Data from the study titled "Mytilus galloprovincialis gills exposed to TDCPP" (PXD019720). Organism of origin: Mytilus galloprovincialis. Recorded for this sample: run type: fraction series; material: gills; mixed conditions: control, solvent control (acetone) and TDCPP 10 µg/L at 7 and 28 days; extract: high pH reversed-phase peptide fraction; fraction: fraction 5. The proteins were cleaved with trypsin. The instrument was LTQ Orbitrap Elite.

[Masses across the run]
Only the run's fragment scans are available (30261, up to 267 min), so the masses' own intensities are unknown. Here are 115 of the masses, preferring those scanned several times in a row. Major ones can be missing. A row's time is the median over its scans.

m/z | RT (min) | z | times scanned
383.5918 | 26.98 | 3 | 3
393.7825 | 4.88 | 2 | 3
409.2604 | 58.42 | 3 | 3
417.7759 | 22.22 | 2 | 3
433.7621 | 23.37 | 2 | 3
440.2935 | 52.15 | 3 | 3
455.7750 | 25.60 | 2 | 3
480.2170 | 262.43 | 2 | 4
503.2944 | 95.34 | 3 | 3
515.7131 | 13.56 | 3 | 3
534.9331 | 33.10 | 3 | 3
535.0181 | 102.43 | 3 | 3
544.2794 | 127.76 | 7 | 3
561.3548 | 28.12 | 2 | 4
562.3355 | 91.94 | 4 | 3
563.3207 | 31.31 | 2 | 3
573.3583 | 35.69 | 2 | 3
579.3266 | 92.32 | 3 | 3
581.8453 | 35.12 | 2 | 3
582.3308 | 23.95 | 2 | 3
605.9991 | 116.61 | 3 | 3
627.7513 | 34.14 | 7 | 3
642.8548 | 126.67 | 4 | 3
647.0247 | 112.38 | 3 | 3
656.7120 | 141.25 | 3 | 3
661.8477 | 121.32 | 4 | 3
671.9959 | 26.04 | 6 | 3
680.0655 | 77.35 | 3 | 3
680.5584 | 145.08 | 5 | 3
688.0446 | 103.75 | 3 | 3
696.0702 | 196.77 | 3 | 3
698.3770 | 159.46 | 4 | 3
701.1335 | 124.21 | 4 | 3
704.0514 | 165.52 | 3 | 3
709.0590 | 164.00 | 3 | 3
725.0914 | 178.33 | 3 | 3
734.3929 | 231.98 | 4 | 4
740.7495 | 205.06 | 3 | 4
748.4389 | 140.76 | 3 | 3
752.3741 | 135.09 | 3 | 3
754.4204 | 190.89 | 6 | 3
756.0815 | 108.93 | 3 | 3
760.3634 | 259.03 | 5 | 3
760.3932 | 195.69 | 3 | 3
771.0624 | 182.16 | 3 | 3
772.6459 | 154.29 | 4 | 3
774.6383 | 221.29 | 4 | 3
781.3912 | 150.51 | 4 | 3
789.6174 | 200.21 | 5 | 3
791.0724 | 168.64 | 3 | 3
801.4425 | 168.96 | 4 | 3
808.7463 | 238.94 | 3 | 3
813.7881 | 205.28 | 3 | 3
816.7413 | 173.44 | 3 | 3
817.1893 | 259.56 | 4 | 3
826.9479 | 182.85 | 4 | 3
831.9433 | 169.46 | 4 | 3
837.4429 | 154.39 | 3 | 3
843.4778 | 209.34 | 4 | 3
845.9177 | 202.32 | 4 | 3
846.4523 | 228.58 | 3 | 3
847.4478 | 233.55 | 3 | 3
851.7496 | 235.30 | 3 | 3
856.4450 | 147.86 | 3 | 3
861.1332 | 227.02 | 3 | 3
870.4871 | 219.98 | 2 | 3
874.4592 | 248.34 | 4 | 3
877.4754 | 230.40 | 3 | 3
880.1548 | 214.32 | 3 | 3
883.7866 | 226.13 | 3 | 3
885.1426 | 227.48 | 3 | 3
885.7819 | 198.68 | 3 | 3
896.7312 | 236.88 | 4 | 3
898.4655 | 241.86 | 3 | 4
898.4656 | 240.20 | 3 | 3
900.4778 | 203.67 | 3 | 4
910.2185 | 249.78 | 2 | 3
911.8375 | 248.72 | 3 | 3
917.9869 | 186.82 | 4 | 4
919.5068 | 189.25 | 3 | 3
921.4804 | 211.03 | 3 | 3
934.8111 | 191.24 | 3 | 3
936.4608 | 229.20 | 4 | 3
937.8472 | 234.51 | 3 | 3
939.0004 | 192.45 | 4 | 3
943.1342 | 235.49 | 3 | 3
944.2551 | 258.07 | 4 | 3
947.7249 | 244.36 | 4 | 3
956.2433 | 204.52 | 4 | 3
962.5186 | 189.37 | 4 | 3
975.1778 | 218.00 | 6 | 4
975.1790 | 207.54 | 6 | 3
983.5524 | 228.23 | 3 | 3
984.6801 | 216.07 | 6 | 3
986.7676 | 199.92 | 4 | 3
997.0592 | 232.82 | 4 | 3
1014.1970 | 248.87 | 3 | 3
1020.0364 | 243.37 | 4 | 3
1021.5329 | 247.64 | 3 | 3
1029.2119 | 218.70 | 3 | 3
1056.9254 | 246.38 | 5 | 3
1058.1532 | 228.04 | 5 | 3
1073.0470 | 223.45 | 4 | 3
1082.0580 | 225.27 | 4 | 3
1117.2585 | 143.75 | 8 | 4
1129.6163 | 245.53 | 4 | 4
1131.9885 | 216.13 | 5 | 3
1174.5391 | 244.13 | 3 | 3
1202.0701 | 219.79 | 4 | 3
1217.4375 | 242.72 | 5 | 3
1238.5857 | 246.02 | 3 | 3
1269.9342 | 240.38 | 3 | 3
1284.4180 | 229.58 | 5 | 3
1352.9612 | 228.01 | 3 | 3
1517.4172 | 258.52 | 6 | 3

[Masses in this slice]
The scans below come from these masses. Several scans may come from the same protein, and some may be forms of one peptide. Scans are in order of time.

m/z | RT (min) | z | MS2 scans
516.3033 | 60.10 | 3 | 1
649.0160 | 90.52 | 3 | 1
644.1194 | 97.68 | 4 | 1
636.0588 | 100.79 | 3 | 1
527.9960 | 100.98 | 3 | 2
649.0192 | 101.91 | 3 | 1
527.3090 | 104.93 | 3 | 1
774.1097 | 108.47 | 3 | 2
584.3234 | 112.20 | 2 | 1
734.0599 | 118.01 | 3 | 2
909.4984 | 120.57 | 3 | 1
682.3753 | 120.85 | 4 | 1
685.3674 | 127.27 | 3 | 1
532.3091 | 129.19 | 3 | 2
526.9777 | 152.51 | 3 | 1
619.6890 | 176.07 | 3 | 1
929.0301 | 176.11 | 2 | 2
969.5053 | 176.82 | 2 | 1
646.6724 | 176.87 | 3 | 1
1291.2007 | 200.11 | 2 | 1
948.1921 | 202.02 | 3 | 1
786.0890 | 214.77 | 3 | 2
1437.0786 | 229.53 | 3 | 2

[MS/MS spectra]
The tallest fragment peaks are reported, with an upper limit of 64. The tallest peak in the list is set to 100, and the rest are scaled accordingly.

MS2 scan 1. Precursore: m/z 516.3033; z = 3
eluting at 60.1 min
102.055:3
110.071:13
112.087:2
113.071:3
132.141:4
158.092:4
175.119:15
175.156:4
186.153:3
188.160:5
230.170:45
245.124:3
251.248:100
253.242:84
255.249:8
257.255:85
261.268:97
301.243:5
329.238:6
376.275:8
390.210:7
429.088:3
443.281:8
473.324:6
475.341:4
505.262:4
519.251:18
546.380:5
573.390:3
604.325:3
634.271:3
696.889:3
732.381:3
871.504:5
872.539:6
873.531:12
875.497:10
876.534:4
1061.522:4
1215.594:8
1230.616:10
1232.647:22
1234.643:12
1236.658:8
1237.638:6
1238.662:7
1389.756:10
Sequence: [+229.1629]-VNLK[+229.1629]DEQSR
Chance of being right: 90%
Competing matches: nothing close
From: Protein scribble (MGAL_10B085492, A0A8B6F0T3)
Peak assignments: {"175.119": "y1", "390.210": "y3", "519.251": "y4", "329.238": "b1", "443.281": "b2", "158.092": "y1-NH3", "245.124": "y2-NH3", "301.243": "a1", "102.055": "E immonium", "112.087": "R-NH3 immonium", "230.170": "cleaved tag"}

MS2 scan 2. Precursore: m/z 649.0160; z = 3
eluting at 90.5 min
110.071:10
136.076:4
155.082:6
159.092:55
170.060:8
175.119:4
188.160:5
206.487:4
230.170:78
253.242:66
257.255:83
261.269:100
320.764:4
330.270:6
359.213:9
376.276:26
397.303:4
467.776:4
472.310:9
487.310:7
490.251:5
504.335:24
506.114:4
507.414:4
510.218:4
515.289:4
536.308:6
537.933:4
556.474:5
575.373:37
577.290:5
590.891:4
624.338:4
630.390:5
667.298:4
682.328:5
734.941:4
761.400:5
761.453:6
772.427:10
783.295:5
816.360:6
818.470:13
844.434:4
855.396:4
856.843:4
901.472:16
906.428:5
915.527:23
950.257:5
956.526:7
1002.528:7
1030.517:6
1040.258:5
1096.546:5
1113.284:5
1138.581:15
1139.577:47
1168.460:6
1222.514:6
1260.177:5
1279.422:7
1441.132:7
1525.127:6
Sequence: WNK[+229.1629]NEEPGWAQK[+229.1629]
Chance of being right: 99%
Competing matches: nothing close
From: HSac2 domain-containing protein (MGAL_10B085718, A0A8B6HL43)
Peak assignments: {"376.276": "y1", "504.335": "y2", "575.373": "y3", "761.453": "y4", "818.470": "y5", "915.527": "y6", "772.427": "b4", "901.472": "b5", "1030.517": "b6", "487.310": "y2-NH3", "630.390": "a3", "1002.528": "a6", "159.092": "W immonium", "230.170": "cleaved tag"}

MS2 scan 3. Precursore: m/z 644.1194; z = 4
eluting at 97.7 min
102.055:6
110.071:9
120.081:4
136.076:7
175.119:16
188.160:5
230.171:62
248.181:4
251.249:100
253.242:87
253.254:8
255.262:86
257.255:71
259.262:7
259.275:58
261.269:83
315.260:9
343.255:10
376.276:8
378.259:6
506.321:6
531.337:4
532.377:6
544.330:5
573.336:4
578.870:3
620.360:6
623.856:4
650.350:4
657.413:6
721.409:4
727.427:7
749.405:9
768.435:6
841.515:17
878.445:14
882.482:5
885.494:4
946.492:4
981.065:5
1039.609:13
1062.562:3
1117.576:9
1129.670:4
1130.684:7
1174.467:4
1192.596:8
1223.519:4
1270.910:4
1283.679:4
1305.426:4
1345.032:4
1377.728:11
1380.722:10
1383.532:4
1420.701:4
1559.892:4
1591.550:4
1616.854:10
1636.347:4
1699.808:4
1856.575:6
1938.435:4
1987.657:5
Sequence: [+229.1629]-IYNEELAK[+229.1629]DPTPPDK[+229.1629]R
Chance of being right: 90%
Competing matches: nothing close
From: Coiled-coil domain-containing protein 181 (MGAL_10B032529, A0A8B6CN81)
Peak assignments: {"175.119": "y1", "532.377": "y2", "841.515": "y5", "1039.609": "y7", "343.255": "b1", "506.321": "b2", "620.360": "b3", "749.405": "b4", "878.445": "b5", "1062.562": "b7", "727.427": "y4-NH3", "315.260": "a1", "721.409": "a4", "102.055": "E immonium", "136.076": "Y immonium", "230.171": "cleaved tag"}

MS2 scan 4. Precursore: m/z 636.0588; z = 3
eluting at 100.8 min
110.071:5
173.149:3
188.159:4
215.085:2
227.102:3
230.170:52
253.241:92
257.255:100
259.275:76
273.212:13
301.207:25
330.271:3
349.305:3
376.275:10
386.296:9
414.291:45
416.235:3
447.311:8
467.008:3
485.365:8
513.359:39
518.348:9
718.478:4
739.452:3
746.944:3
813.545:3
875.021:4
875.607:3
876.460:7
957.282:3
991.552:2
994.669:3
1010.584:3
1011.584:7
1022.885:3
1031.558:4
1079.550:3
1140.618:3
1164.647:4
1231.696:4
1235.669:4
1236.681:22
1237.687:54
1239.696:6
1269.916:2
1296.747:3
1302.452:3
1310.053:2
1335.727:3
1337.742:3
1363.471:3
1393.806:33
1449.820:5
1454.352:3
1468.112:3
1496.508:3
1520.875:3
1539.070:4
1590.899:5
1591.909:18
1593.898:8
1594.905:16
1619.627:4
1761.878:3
Sequence: [+229.1629]-ALVPEYEK[+229.1629]AAK[+229.1629]
Chance of being right: 99%
Competing matches: nothing close
From: Protein disulfide-isomerase (MGAL_10B011470, A0A8B6EJ02)
Peak assignments: {"376.275": "y1", "447.311": "y2", "518.348": "y3", "875.607": "y4", "1296.747": "y7", "1393.806": "y8", "746.944": "y9++", "301.207": "b1", "414.291": "b2", "513.359": "b3", "739.452": "b5", "1031.558": "b7", "273.212": "a1", "386.296": "a2", "485.365": "a3", "876.460": "PEYEK[+229.1629] internal", "230.170": "cleaved tag"}

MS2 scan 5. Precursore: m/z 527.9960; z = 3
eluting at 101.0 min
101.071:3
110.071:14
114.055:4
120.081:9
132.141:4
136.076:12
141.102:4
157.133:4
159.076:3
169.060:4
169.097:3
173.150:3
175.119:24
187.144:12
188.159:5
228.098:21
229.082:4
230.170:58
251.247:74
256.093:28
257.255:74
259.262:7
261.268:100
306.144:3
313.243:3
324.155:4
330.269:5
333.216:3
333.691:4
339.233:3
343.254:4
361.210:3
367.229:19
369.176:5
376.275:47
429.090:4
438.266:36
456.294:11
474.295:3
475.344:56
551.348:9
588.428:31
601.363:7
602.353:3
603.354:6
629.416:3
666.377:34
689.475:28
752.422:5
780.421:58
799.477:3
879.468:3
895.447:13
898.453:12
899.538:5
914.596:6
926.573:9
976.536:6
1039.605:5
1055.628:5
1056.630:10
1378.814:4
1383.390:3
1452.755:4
Sequence: [+229.1629]-HAIDNITIVK[+229.1629]
Chance of being right: 99%
Competing matches: nothing close
From: Protein scribble (MGAL_10B085492, A0A8B6F0T3)
Peak assignments: {"376.275": "y1", "475.344": "y2", "588.428": "y3", "689.475": "y4", "367.229": "b1", "438.266": "b2", "551.348": "b3", "666.377": "b4", "333.691": "b4++", "780.421": "b5", "976.536": "b7-H2O", "339.233": "a1", "752.422": "a5", "110.071": "H immonium", "230.170": "cleaved tag"}

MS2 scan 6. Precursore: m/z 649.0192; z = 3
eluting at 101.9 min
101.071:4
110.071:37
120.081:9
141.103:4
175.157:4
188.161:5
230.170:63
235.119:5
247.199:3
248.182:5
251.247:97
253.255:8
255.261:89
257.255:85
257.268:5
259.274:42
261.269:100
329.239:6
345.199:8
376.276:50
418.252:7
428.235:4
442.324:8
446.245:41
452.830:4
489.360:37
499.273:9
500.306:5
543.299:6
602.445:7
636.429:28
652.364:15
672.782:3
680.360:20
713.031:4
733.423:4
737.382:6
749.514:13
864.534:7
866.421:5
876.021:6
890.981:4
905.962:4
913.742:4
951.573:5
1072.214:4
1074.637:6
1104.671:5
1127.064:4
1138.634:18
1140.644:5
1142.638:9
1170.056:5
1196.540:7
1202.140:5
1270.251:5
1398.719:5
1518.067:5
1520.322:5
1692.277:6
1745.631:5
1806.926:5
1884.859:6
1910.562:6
Sequence: [+229.1629]-DTPHGEQSDLFIK[+229.1629]
Chance of being right: 99%
Competing matches: nothing close
From: Serine/threonine-protein phosphatase 2A regulatory subunit B (MGAL_10B047844, A0A8B6FBA1)
Peak assignments: {"376.276": "y1", "489.360": "y2", "636.429": "y3", "749.514": "y4", "864.534": "y5", "951.573": "y6", "345.199": "b1", "446.245": "b2", "543.299": "b3", "680.360": "b4", "737.382": "b5", "866.421": "b6", "1196.540": "b9", "428.235": "b2-H2O", "418.252": "a2", "652.364": "a4", "101.071": "Q immonium", "110.071": "H immonium", "120.081": "F immonium", "230.170": "cleaved tag"}

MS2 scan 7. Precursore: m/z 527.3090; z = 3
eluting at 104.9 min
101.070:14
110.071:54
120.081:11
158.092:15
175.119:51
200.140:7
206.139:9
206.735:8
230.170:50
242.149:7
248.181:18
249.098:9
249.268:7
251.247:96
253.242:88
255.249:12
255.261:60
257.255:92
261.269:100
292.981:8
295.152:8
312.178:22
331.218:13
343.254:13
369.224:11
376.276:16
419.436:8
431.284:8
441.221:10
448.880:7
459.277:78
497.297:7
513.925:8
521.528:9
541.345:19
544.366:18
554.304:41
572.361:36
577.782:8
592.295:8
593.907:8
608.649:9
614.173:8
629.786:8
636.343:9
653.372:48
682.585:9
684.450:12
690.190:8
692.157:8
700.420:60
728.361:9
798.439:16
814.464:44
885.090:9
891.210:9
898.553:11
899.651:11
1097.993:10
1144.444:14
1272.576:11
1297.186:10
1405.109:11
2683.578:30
Sequence: [+229.1629]-TQLQNLVLEHR
Chance of being right: 99%
Competing matches: nothing close
From: Dynein regulatory complex protein 10 (MGAL_10B024129, A0A8B6FYM7)
Peak assignments: {"175.119": "y1", "312.178": "y2", "441.221": "y3", "554.304": "y4", "653.372": "y5", "331.218": "b1", "459.277": "b2", "572.361": "b3", "700.420": "b4", "814.464": "b5", "158.092": "y1-NH3", "295.152": "y2-NH3", "636.343": "y5-NH3", "431.284": "a2", "544.366": "a3", "101.070": "Q immonium", "110.071": "H immonium", "230.170": "cleaved tag"}

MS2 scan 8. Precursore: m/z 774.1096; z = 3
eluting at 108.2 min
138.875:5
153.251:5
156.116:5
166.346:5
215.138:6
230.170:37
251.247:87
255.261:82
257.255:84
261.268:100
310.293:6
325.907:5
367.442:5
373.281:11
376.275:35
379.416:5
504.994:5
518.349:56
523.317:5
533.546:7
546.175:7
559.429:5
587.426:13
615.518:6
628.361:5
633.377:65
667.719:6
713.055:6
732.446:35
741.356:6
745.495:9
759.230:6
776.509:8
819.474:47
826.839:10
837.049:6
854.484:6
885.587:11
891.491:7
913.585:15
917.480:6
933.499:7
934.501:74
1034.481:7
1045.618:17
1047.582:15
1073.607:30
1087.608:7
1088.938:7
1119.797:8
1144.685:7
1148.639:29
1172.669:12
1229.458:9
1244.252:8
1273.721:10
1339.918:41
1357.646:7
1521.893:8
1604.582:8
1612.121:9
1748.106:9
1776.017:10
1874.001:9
Sequence: [+229.1629]-K[+229.1629]TGPAC[+57.0215]VTLDSVDAAK[+229.1629]
Chance of being right: 99%
Competing matches: nothing close
From: Protein disulfide-isomerase (MGAL_10B011470, A0A8B6EJ02)
Peak assignments: {"376.275": "y1", "518.349": "y3", "633.377": "y4", "732.446": "y5", "819.474": "y6", "934.501": "y7", "1047.582": "y8", "1148.639": "y9", "587.426": "b1", "745.495": "b3", "913.585": "b5", "1073.607": "b6", "1273.721": "b8", "1874.001": "b14", "917.480": "y7-NH3", "628.361": "b8-H2O++", "559.429": "a1", "885.587": "a5", "1045.618": "a6", "230.170": "cleaved tag"}

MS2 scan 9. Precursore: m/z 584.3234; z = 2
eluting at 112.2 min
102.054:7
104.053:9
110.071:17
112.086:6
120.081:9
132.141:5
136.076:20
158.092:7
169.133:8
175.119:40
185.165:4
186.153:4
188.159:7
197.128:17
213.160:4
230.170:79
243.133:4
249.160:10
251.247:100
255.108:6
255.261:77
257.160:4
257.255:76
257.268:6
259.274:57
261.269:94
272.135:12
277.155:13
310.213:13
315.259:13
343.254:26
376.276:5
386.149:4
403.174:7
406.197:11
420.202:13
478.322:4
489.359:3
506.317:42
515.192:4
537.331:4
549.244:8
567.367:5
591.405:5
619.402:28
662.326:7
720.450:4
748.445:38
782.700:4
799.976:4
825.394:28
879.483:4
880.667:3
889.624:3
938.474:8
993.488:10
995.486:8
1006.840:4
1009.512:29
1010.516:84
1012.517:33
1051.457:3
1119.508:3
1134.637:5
Sequence: [+229.1629]-LYIEMNR
Chance of being right: 99%
Competing matches: nothing close
From: UBX domain-containing protein 1 (MGAL_10B079089, A0A8B6HQZ9)
Peak assignments: {"175.119": "y1", "420.202": "y3", "549.244": "y4", "662.326": "y5", "825.394": "y6", "343.254": "b1", "506.317": "b2", "619.402": "b3", "748.445": "b4", "879.483": "b5", "158.092": "y1-NH3", "272.135": "y2-NH3", "403.174": "y3-NH3", "315.259": "a1", "478.322": "a2", "591.405": "a3", "720.450": "a4", "406.197": "YIE internal", "102.054": "E immonium", "104.053": "M immonium", "112.086": "R-NH3 immonium", "136.076": "Y immonium", "230.170": "cleaved tag"}

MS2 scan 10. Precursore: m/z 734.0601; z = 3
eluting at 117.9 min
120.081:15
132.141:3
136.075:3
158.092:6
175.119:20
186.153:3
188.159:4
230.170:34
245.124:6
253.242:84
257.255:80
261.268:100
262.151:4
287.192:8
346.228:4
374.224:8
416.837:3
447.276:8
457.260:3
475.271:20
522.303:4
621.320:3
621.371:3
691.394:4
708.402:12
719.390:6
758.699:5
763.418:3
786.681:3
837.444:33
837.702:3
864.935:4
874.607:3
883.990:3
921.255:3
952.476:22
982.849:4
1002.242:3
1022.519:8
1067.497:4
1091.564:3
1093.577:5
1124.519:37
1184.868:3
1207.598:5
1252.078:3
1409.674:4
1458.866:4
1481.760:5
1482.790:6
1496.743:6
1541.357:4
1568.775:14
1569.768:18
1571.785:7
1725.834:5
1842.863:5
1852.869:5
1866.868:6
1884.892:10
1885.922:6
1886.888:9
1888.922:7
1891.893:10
Sequence: [+229.1629]-GSTPFK[+229.1629]GDDESVFISR
Chance of being right: 99%
Competing matches: nothing close
From: Protein scribble (MGAL_10B085492, A0A8B6F0T3)
Peak assignments: {"175.119": "y1", "262.151": "y2", "522.303": "y4", "621.371": "y5", "708.402": "y6", "837.444": "y7", "952.476": "y8", "1067.497": "y9", "1124.519": "y10", "287.192": "b1", "374.224": "b2", "475.271": "b3", "719.390": "b5", "158.092": "y1-NH3", "245.124": "y2-NH3", "457.260": "b3-H2O", "346.228": "a2", "447.276": "a3", "691.394": "a5", "120.081": "F immonium", "230.170": "cleaved tag"}

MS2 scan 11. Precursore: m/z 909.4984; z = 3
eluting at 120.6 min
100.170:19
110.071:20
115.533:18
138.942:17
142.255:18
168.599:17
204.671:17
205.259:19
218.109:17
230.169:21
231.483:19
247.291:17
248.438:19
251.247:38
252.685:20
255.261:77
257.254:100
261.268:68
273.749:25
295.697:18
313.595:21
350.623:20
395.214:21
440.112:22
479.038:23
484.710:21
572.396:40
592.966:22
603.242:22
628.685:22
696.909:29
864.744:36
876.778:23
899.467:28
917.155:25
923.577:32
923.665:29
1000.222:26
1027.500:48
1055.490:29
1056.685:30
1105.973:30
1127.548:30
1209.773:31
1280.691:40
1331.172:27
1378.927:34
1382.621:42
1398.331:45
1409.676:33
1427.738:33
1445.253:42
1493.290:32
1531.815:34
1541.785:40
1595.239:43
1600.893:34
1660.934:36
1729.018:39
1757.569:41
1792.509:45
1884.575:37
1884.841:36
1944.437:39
Sequence: [+229.1629]-AHLMSEEVPADWDSK[+229.1629]PVK[+229.1629]
Chance of being right: 60%
Competing matches: nothing close
From: Protein disulfide-isomerase (MGAL_10B011470, A0A8B6EJ02), if the peptide is right
Peak assignments: {"572.396": "y3", "1600.893": "y10", "1027.500": "b7", "1409.676": "b11", "110.071": "H immonium", "230.169": "cleaved tag"}

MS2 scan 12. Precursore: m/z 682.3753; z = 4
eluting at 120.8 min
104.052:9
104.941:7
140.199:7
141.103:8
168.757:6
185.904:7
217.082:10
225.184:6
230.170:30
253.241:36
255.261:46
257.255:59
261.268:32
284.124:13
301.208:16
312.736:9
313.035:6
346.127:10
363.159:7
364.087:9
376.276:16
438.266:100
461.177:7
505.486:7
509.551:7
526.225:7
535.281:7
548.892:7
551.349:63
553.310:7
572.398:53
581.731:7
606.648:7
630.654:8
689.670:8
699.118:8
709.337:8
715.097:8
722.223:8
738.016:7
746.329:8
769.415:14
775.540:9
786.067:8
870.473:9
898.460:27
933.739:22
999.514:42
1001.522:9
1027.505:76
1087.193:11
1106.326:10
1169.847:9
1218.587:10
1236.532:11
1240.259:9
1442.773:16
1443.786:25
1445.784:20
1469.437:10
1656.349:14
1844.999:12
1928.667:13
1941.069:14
Sequence: [+229.1629]-AHLMSEEVPADWDSK[+229.1629]PVK[+229.1629]
Chance of being right: 90%
Competing matches: nothing close
From: Protein disulfide-isomerase (MGAL_10B011470, A0A8B6EJ02)
Peak assignments: {"376.276": "y1", "572.398": "y3", "301.208": "b1", "438.266": "b2", "551.349": "b3", "769.415": "b5", "898.460": "b6", "1027.505": "b7", "1941.069": "y13-NH3", "870.473": "a6", "999.514": "a7", "284.124": "PAD internal", "346.127": "SEE internal", "104.052": "M immonium", "230.170": "cleaved tag"}

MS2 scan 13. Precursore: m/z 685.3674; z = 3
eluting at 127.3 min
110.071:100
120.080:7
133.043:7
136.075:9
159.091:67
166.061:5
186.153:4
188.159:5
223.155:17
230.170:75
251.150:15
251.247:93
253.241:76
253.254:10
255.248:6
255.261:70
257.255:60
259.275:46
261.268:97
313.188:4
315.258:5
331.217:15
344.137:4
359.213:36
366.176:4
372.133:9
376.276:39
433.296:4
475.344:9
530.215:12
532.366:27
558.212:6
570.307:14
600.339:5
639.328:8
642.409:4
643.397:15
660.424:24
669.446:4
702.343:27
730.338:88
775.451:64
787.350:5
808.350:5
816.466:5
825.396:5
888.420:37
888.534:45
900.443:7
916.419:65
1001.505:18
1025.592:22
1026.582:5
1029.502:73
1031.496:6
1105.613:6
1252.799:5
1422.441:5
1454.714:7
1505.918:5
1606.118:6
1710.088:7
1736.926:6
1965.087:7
Sequence: [+229.1629]-EPGGC[+57.0215]WLHLDQGVK[+229.1629]
Chance of being right: 99%
Competing matches: nothing close
From: Uncharacterized protein (MGAL_10B074170, A0A8B6G3A9)
Peak assignments: {"376.276": "y1", "475.344": "y2", "532.366": "y3", "660.424": "y4", "775.451": "y5", "888.534": "y6", "1025.592": "y7", "359.213": "b1", "570.307": "b4", "730.338": "b5", "916.419": "b6", "1029.502": "b7", "642.409": "y4-H2O", "643.397": "y4-NH3", "331.217": "a1", "702.343": "a5", "888.420": "a6", "1001.505": "a7", "223.155": "LH-CO internal", "251.150": "LH internal", "366.176": "HLD internal", "372.133": "PGGC[+57.0215] internal", "558.212": "PGGC[+57.0215]W internal", "110.071": "H immonium", "133.043": "C(cam) immonium", "159.091": "W immonium", "230.170": "cleaved tag"}

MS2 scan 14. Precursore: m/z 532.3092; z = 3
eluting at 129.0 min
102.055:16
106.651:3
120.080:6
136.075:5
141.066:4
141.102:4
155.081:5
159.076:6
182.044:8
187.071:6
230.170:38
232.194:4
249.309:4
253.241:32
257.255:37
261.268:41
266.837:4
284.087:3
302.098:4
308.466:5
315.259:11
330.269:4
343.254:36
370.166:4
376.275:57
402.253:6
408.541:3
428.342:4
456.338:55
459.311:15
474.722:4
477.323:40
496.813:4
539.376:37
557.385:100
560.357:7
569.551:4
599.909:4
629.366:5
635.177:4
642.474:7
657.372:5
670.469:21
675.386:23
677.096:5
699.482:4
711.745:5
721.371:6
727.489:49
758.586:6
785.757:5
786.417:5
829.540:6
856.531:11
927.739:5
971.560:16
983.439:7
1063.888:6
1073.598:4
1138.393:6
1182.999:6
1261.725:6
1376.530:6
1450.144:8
Sequence: [+229.1629]-LITLGEDM[+15.9949]TK[+229.1629]
Chance of being right: 99%
Competing matches: nothing close
From: Protein disulfide-isomerase (MGAL_10B011470, A0A8B6EJ02)
Peak assignments: {"376.275": "y1", "477.323": "y2", "343.254": "b1", "456.338": "b2", "557.385": "b3", "670.469": "b4", "727.489": "b5", "856.531": "b6", "971.560": "b7", "459.311": "y2-H2O", "560.357": "y3-CH4SO", "675.386": "y4-CH4SO", "721.371": "y4-H2O", "539.376": "b3-H2O", "315.259": "a1", "428.342": "a2", "642.474": "a4", "159.076": "GE-CO internal", "187.071": "GE internal", "284.087": "GED-H2O internal", "302.098": "GED internal", "102.055": "E immonium", "230.170": "cleaved tag"}

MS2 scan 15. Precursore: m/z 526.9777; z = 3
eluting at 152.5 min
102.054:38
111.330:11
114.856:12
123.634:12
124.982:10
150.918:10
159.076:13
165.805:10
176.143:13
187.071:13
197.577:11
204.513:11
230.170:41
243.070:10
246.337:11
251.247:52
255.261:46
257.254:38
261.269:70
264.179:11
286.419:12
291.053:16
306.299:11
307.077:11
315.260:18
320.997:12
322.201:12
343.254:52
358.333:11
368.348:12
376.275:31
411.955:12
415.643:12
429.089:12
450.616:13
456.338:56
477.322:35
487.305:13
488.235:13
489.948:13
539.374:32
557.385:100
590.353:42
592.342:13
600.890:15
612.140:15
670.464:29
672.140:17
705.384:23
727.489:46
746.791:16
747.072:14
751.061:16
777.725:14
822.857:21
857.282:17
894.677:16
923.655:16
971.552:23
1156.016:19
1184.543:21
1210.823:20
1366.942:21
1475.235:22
Against scan 14, the neutral mass is about 15.99 Da lighter. Recurring here: that scan's b1, b2, b3, b4, b5, b7, y1 and y2.
Sequence: [+229.1629]-LITLGEDMTK[+229.1629]
Chance of being right: 99%
Competing matches: nothing close
From: Protein disulfide-isomerase (MGAL_10B011470, A0A8B6EJ02)
Peak assignments: {"376.275": "y1", "477.322": "y2", "343.254": "b1", "456.338": "b2", "557.385": "b3", "670.464": "b4", "727.489": "b5", "971.552": "b7", "590.353": "y3-H2O", "705.384": "y4-H2O", "539.374": "b3-H2O", "315.260": "a1", "102.054": "E immonium", "230.170": "cleaved tag"}

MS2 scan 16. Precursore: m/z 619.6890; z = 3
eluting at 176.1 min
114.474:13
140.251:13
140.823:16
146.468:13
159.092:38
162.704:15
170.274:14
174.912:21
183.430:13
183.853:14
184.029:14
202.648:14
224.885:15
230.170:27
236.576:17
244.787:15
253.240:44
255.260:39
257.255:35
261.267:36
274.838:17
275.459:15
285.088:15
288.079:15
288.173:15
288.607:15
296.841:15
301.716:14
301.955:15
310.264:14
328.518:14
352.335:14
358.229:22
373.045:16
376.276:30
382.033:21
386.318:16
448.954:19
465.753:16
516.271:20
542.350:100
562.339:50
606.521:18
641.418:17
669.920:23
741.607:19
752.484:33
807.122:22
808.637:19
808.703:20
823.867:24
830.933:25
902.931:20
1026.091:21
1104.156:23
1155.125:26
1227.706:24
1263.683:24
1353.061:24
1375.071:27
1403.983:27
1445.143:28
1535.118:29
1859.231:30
Sequence: [+229.1629]-QLAPIWDELGEK[+229.1629]
Chance of being right: 90%
Competing matches: nothing close
From: Protein disulfide-isomerase (MGAL_10B011470, A0A8B6EJ02)
Peak assignments: {"376.276": "y1", "562.339": "y3", "358.229": "b1", "542.350": "b3", "752.484": "b5", "159.092": "W immonium", "230.170": "cleaved tag"}

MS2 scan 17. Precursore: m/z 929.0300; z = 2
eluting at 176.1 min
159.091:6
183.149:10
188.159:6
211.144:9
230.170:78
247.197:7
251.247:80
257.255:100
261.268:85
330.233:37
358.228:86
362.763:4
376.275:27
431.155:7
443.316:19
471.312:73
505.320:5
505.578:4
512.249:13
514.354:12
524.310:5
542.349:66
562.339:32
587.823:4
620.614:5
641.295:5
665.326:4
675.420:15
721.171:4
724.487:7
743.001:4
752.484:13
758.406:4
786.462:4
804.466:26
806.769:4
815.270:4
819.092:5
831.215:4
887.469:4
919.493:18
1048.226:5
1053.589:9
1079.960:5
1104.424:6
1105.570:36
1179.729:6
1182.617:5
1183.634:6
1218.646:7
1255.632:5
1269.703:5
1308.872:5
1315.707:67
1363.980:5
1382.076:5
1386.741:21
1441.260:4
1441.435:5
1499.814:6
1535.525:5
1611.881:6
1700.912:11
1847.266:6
The same neutral mass as scan 16, at another charge and at about the same time. Shared peaks include that scan's b1, b3, b5, y1 and y3.
Sequence: [+229.1629]-QLAPIWDELGEK[+229.1629]
Chance of being right: 99%
Competing matches: nothing close
From: Protein disulfide-isomerase (MGAL_10B011470, A0A8B6EJ02)
Peak assignments: {"376.275": "y1", "505.320": "y2", "562.339": "y3", "675.420": "y4", "804.466": "y5", "919.493": "y6", "1105.570": "y7", "1218.646": "y8", "1315.707": "y9", "1386.741": "y10", "1499.814": "y11", "358.228": "b1", "471.312": "b2", "542.349": "b3", "752.484": "b5", "1053.589": "b7", "786.462": "y5-H2O", "330.233": "a1", "443.316": "a2", "514.354": "a3", "724.487": "a5", "183.149": "PI-CO internal", "211.144": "PI internal", "431.155": "WDE internal", "512.249": "PIWD internal", "641.295": "PIWDE internal", "159.091": "W immonium", "230.170": "cleaved tag"}

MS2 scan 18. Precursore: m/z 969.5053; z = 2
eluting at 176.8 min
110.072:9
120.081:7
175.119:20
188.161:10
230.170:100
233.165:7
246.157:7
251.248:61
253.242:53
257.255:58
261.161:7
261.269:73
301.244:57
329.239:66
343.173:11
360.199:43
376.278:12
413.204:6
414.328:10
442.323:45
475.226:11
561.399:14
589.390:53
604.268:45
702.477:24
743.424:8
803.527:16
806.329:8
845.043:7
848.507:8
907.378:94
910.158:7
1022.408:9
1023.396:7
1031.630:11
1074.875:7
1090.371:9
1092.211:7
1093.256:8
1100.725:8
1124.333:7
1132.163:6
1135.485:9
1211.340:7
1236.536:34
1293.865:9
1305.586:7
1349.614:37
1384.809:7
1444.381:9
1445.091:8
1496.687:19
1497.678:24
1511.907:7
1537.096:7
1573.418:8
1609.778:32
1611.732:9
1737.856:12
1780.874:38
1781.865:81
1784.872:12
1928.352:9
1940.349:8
Sequence: [+229.1629]-VLFITLDTSDEDNAR
Chance of being right: 99%
Competing matches: nothing close
From: Protein disulfide-isomerase (MGAL_10B011470, A0A8B6EJ02)
Peak assignments: {"175.119": "y1", "246.157": "y2", "360.199": "y3", "475.226": "y4", "604.268": "y5", "806.329": "y7", "907.378": "y8", "1022.408": "y9", "1135.485": "y10", "1236.536": "y11", "1349.614": "y12", "1496.687": "y13", "1609.778": "y14", "329.239": "b1", "442.323": "b2", "589.390": "b3", "702.477": "b4", "803.527": "b5", "1031.630": "b7", "343.173": "y3-NH3", "301.244": "a1", "414.328": "a2", "561.399": "a3", "233.165": "LF-CO internal", "261.161": "LF internal", "120.081": "F immonium", "230.170": "cleaved tag", "1497.678": "y13 13C"}

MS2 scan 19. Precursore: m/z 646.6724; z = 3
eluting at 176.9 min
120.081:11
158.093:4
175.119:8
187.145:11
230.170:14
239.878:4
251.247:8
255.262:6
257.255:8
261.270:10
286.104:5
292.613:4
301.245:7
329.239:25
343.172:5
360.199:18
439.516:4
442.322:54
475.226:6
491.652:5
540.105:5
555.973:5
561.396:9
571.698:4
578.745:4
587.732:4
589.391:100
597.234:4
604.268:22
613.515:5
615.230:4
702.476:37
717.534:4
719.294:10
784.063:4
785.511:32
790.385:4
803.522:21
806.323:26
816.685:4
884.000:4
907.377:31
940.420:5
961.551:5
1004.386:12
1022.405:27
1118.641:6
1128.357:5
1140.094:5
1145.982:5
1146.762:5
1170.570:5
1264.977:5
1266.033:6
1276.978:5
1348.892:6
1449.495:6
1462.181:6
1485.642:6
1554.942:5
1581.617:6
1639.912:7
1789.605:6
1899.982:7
Same neutral mass as scan 18, in a different charge state and at about the same time. Recurring here: scan 18's b5, y1, y3, y4, y5, y7, y8 and y9.
Sequence: [+229.1629]-VLFITLDTSDEDNAR
Chance of being right: 99%
Competing matches: nothing close
From: Protein disulfide-isomerase (MGAL_10B011470, A0A8B6EJ02)
Peak assignments: {"175.119": "y1", "360.199": "y3", "475.226": "y4", "604.268": "y5", "719.294": "y6", "806.323": "y7", "907.377": "y8", "1022.405": "y9", "329.239": "b1", "442.322": "b2", "589.391": "b3", "702.476": "b4", "803.522": "b5", "158.093": "y1-NH3", "343.172": "y3-NH3", "1004.386": "y9-H2O", "785.511": "b5-H2O", "301.245": "a1", "561.396": "a3", "120.081": "F immonium", "230.170": "cleaved tag"}

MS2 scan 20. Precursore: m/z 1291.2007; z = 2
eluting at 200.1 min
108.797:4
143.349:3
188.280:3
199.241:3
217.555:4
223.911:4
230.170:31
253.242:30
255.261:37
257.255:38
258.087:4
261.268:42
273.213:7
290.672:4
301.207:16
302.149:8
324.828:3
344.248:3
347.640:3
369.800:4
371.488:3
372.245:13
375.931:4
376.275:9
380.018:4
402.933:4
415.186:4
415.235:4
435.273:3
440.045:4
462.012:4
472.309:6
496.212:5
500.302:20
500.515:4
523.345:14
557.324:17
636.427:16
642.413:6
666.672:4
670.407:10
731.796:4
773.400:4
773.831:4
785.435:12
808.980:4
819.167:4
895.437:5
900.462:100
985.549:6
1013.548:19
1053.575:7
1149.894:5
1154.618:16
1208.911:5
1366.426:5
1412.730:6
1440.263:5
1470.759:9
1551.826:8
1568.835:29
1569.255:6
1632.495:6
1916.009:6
Sequence: [+229.1629]-AAQGIDDIPFGITSNTDIFK[+229.1629]
Chance of being right: 99%
Competing matches: nothing close
From: Protein disulfide-isomerase (MGAL_10B011470, A0A8B6EJ02)
Peak assignments: {"376.275": "y1", "523.345": "y2", "636.427": "y3", "1053.575": "y7", "1154.618": "y8", "301.207": "b1", "372.245": "b2", "500.302": "b3", "557.324": "b4", "670.407": "b5", "785.435": "b6", "900.462": "b7", "1013.548": "b8", "1551.826": "y12-NH3", "273.213": "a1", "344.248": "a2", "472.309": "a3", "642.413": "a5", "985.549": "a8", "302.149": "PFG internal", "415.235": "IPFG internal", "230.170": "cleaved tag"}

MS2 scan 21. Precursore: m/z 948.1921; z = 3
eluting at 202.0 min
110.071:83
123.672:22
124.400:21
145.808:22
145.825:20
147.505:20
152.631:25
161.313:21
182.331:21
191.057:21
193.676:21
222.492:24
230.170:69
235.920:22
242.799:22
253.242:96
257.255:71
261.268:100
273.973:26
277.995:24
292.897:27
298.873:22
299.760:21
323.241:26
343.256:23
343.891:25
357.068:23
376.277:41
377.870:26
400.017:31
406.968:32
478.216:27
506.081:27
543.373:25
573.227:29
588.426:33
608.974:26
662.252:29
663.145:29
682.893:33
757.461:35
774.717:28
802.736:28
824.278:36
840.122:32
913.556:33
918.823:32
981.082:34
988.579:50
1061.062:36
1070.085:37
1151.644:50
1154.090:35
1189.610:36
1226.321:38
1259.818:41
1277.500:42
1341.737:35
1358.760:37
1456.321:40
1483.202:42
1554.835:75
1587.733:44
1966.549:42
Sequence: [+229.1629]-LLSVN[+0.9840]GVNLIDADHYDAVDVLK[+229.1629]
Chance of being right: 80%
Competing matches: nothing close
From: Protein scribble (MGAL_10B085492, A0A8B6F0T3), if the peptide is right
Peak assignments: {"376.277": "y1", "588.426": "y3", "988.579": "y7", "1151.644": "y8", "343.256": "b1", "543.373": "b3", "757.461": "b5", "913.556": "b7", "1554.835": "b13", "110.071": "H immonium", "230.170": "cleaved tag"}

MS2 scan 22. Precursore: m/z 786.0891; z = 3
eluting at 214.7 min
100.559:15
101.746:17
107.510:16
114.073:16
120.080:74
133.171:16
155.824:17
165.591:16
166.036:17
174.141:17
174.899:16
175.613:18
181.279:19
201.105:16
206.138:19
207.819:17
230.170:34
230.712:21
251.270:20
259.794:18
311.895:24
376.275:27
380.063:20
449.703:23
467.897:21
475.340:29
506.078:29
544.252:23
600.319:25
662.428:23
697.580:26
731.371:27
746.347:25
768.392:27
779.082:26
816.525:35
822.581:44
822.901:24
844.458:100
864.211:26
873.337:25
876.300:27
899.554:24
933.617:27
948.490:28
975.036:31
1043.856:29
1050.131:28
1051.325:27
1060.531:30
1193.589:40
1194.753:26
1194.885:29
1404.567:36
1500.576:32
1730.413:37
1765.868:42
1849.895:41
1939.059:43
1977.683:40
Sequence: [+229.1629]-ISGDELFSDAFEPMIVK[+229.1629]
Chance of being right: 80%
Competing matches: nothing close
From: Translationally-controlled tumor protein homolog (TCTP, G9G141), if the peptide is right
Peak assignments: {"376.275": "y1", "475.340": "y2", "816.525": "y5", "731.371": "b5", "844.458": "b6", "1193.589": "b9", "1060.531": "b8-H2O", "120.080": "F immonium", "230.170": "cleaved tag"}

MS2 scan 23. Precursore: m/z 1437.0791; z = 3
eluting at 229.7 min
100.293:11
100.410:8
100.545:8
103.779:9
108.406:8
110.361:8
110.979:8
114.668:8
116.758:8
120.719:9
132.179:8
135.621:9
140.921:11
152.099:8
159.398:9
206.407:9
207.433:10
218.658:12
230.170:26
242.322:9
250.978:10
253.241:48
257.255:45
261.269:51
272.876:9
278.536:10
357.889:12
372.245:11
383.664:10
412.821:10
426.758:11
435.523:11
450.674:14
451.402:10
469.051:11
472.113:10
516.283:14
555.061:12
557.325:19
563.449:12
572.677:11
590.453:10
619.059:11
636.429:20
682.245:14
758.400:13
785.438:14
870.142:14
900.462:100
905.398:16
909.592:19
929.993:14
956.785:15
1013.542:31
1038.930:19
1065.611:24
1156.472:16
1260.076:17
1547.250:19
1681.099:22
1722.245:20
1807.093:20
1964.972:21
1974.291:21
Compared with scan 20, this peptide measures about 1727.83 Da heavier. Recurring here: scan 20's b2, b4, b6, b7, b8 and y3.
Sequence: [+229.1629]-AAQGIDDIPFGITSNTDIFK[+229.1629]EYEMESDGVALFK[+229.1629]
Chance of being right: 60%
Competing matches: nothing close
From: Protein disulfide-isomerase (MGAL_10B011470, A0A8B6EJ02), if the peptide is right
Peak assignments: {"636.429": "y3", "1065.611": "y8", "372.245": "b2", "557.325": "b4", "785.438": "b6", "900.462": "b7", "1013.542": "b8", "516.283": "PFGIT internal", "230.170": "cleaved tag"}

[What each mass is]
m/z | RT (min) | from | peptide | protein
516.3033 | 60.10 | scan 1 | [+229.1629]-VNLK[+229.1629]DEQSR | Protein scribble (A0A8B6F0T3)
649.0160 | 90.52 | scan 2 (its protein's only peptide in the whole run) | WNK[+229.1629]NEEPGWAQK[+229.1629] | HSac2 domain-containing protein (A0A8B6HL43) (rests on one peptide)
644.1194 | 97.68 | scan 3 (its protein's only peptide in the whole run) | [+229.1629]-IYNEELAK[+229.1629]DPTPPDK[+229.1629]R | Coiled-coil domain-containing protein 181 (A0A8B6CN81) (rests on one peptide)
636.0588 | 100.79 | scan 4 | [+229.1629]-ALVPEYEK[+229.1629]AAK[+229.1629] | Protein disulfide-isomerase (A0A8B6EJ02)
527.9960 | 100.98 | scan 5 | [+229.1629]-HAIDNITIVK[+229.1629] | Protein scribble (A0A8B6F0T3)
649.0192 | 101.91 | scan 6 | [+229.1629]-DTPHGEQSDLFIK[+229.1629] | Serine/threonine-protein phosphatase 2A regulatory subunit B (A0A8B6FBA1)
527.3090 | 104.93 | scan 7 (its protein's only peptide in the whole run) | [+229.1629]-TQLQNLVLEHR | Dynein regulatory complex protein 10 (A0A8B6FYM7) (rests on one peptide)
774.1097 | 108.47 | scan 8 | [+229.1629]-K[+229.1629]TGPAC[+57.0215]VTLDSVDAAK[+229.1629] | Protein disulfide-isomerase (A0A8B6EJ02)
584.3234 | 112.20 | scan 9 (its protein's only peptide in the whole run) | [+229.1629]-LYIEMNR | UBX domain-containing protein 1 (A0A8B6HQZ9) (rests on one peptide)
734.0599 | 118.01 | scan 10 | [+229.1629]-GSTPFK[+229.1629]GDDESVFISR | Protein scribble (A0A8B6F0T3)
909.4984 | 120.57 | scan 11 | [+229.1629]-AHLMSEEVPADWDSK[+229.1629]PVK[+229.1629] (uncertain) | Protein disulfide-isomerase (A0A8B6EJ02), if the peptide is right
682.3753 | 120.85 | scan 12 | [+229.1629]-AHLMSEEVPADWDSK[+229.1629]PVK[+229.1629] | Protein disulfide-isomerase (A0A8B6EJ02)
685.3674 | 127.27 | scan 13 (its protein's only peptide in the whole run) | [+229.1629]-EPGGC[+57.0215]WLHLDQGVK[+229.1629] | Uncharacterized protein (A0A8B6G3A9) (rests on one peptide)
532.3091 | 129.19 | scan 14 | [+229.1629]-LITLGEDM[+15.9949]TK[+229.1629] | Protein disulfide-isomerase (A0A8B6EJ02)
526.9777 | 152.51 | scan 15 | [+229.1629]-LITLGEDMTK[+229.1629] | Protein disulfide-isomerase (A0A8B6EJ02)
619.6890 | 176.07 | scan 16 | [+229.1629]-QLAPIWDELGEK[+229.1629] | Protein disulfide-isomerase (A0A8B6EJ02)
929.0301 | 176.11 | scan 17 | [+229.1629]-QLAPIWDELGEK[+229.1629] | Protein disulfide-isomerase (A0A8B6EJ02)
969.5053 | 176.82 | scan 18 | [+229.1629]-VLFITLDTSDEDNAR | Protein disulfide-isomerase (A0A8B6EJ02)
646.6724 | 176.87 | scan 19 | [+229.1629]-VLFITLDTSDEDNAR | Protein disulfide-isomerase (A0A8B6EJ02)
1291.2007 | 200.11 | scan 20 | [+229.1629]-AAQGIDDIPFGITSNTDIFK[+229.1629] | Protein disulfide-isomerase (A0A8B6EJ02)
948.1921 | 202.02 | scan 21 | [+229.1629]-LLSVN[+0.9840]GVNLIDADHYDAVDVLK[+229.1629] (uncertain) | Protein scribble (A0A8B6F0T3), if the peptide is right
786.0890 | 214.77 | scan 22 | [+229.1629]-ISGDELFSDAFEPMIVK[+229.1629] (uncertain) | TCTP, if the peptide is right
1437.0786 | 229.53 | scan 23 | [+229.1629]-AAQGIDDIPFGITSNTDIFK[+229.1629]EYEMESDGVALFK[+229.1629] (uncertain) | Protein disulfide-isomerase (A0A8B6EJ02), if the peptide is right

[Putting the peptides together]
- Scans 1, 5 and 10: 3 peptides of Protein scribble (MGAL_10B085492, A0A8B6F0T3). These scans cover residues 462-470, 529-544 and 934-943 of its 1525 residues. Scan 21 may belong here too.
- Scans 4, 8, 12, 14, 15, 16, 17, 18, 19 and 20: 7 peptides of Protein disulfide-isomerase (MGAL_10B011470, A0A8B6EJ02). These scans cover residues 57-67, 128-143, 171-190, 282-296, 313-322, 349-366 and 398-409 of its 497 residues. Scans 11 and 23 may belong here too.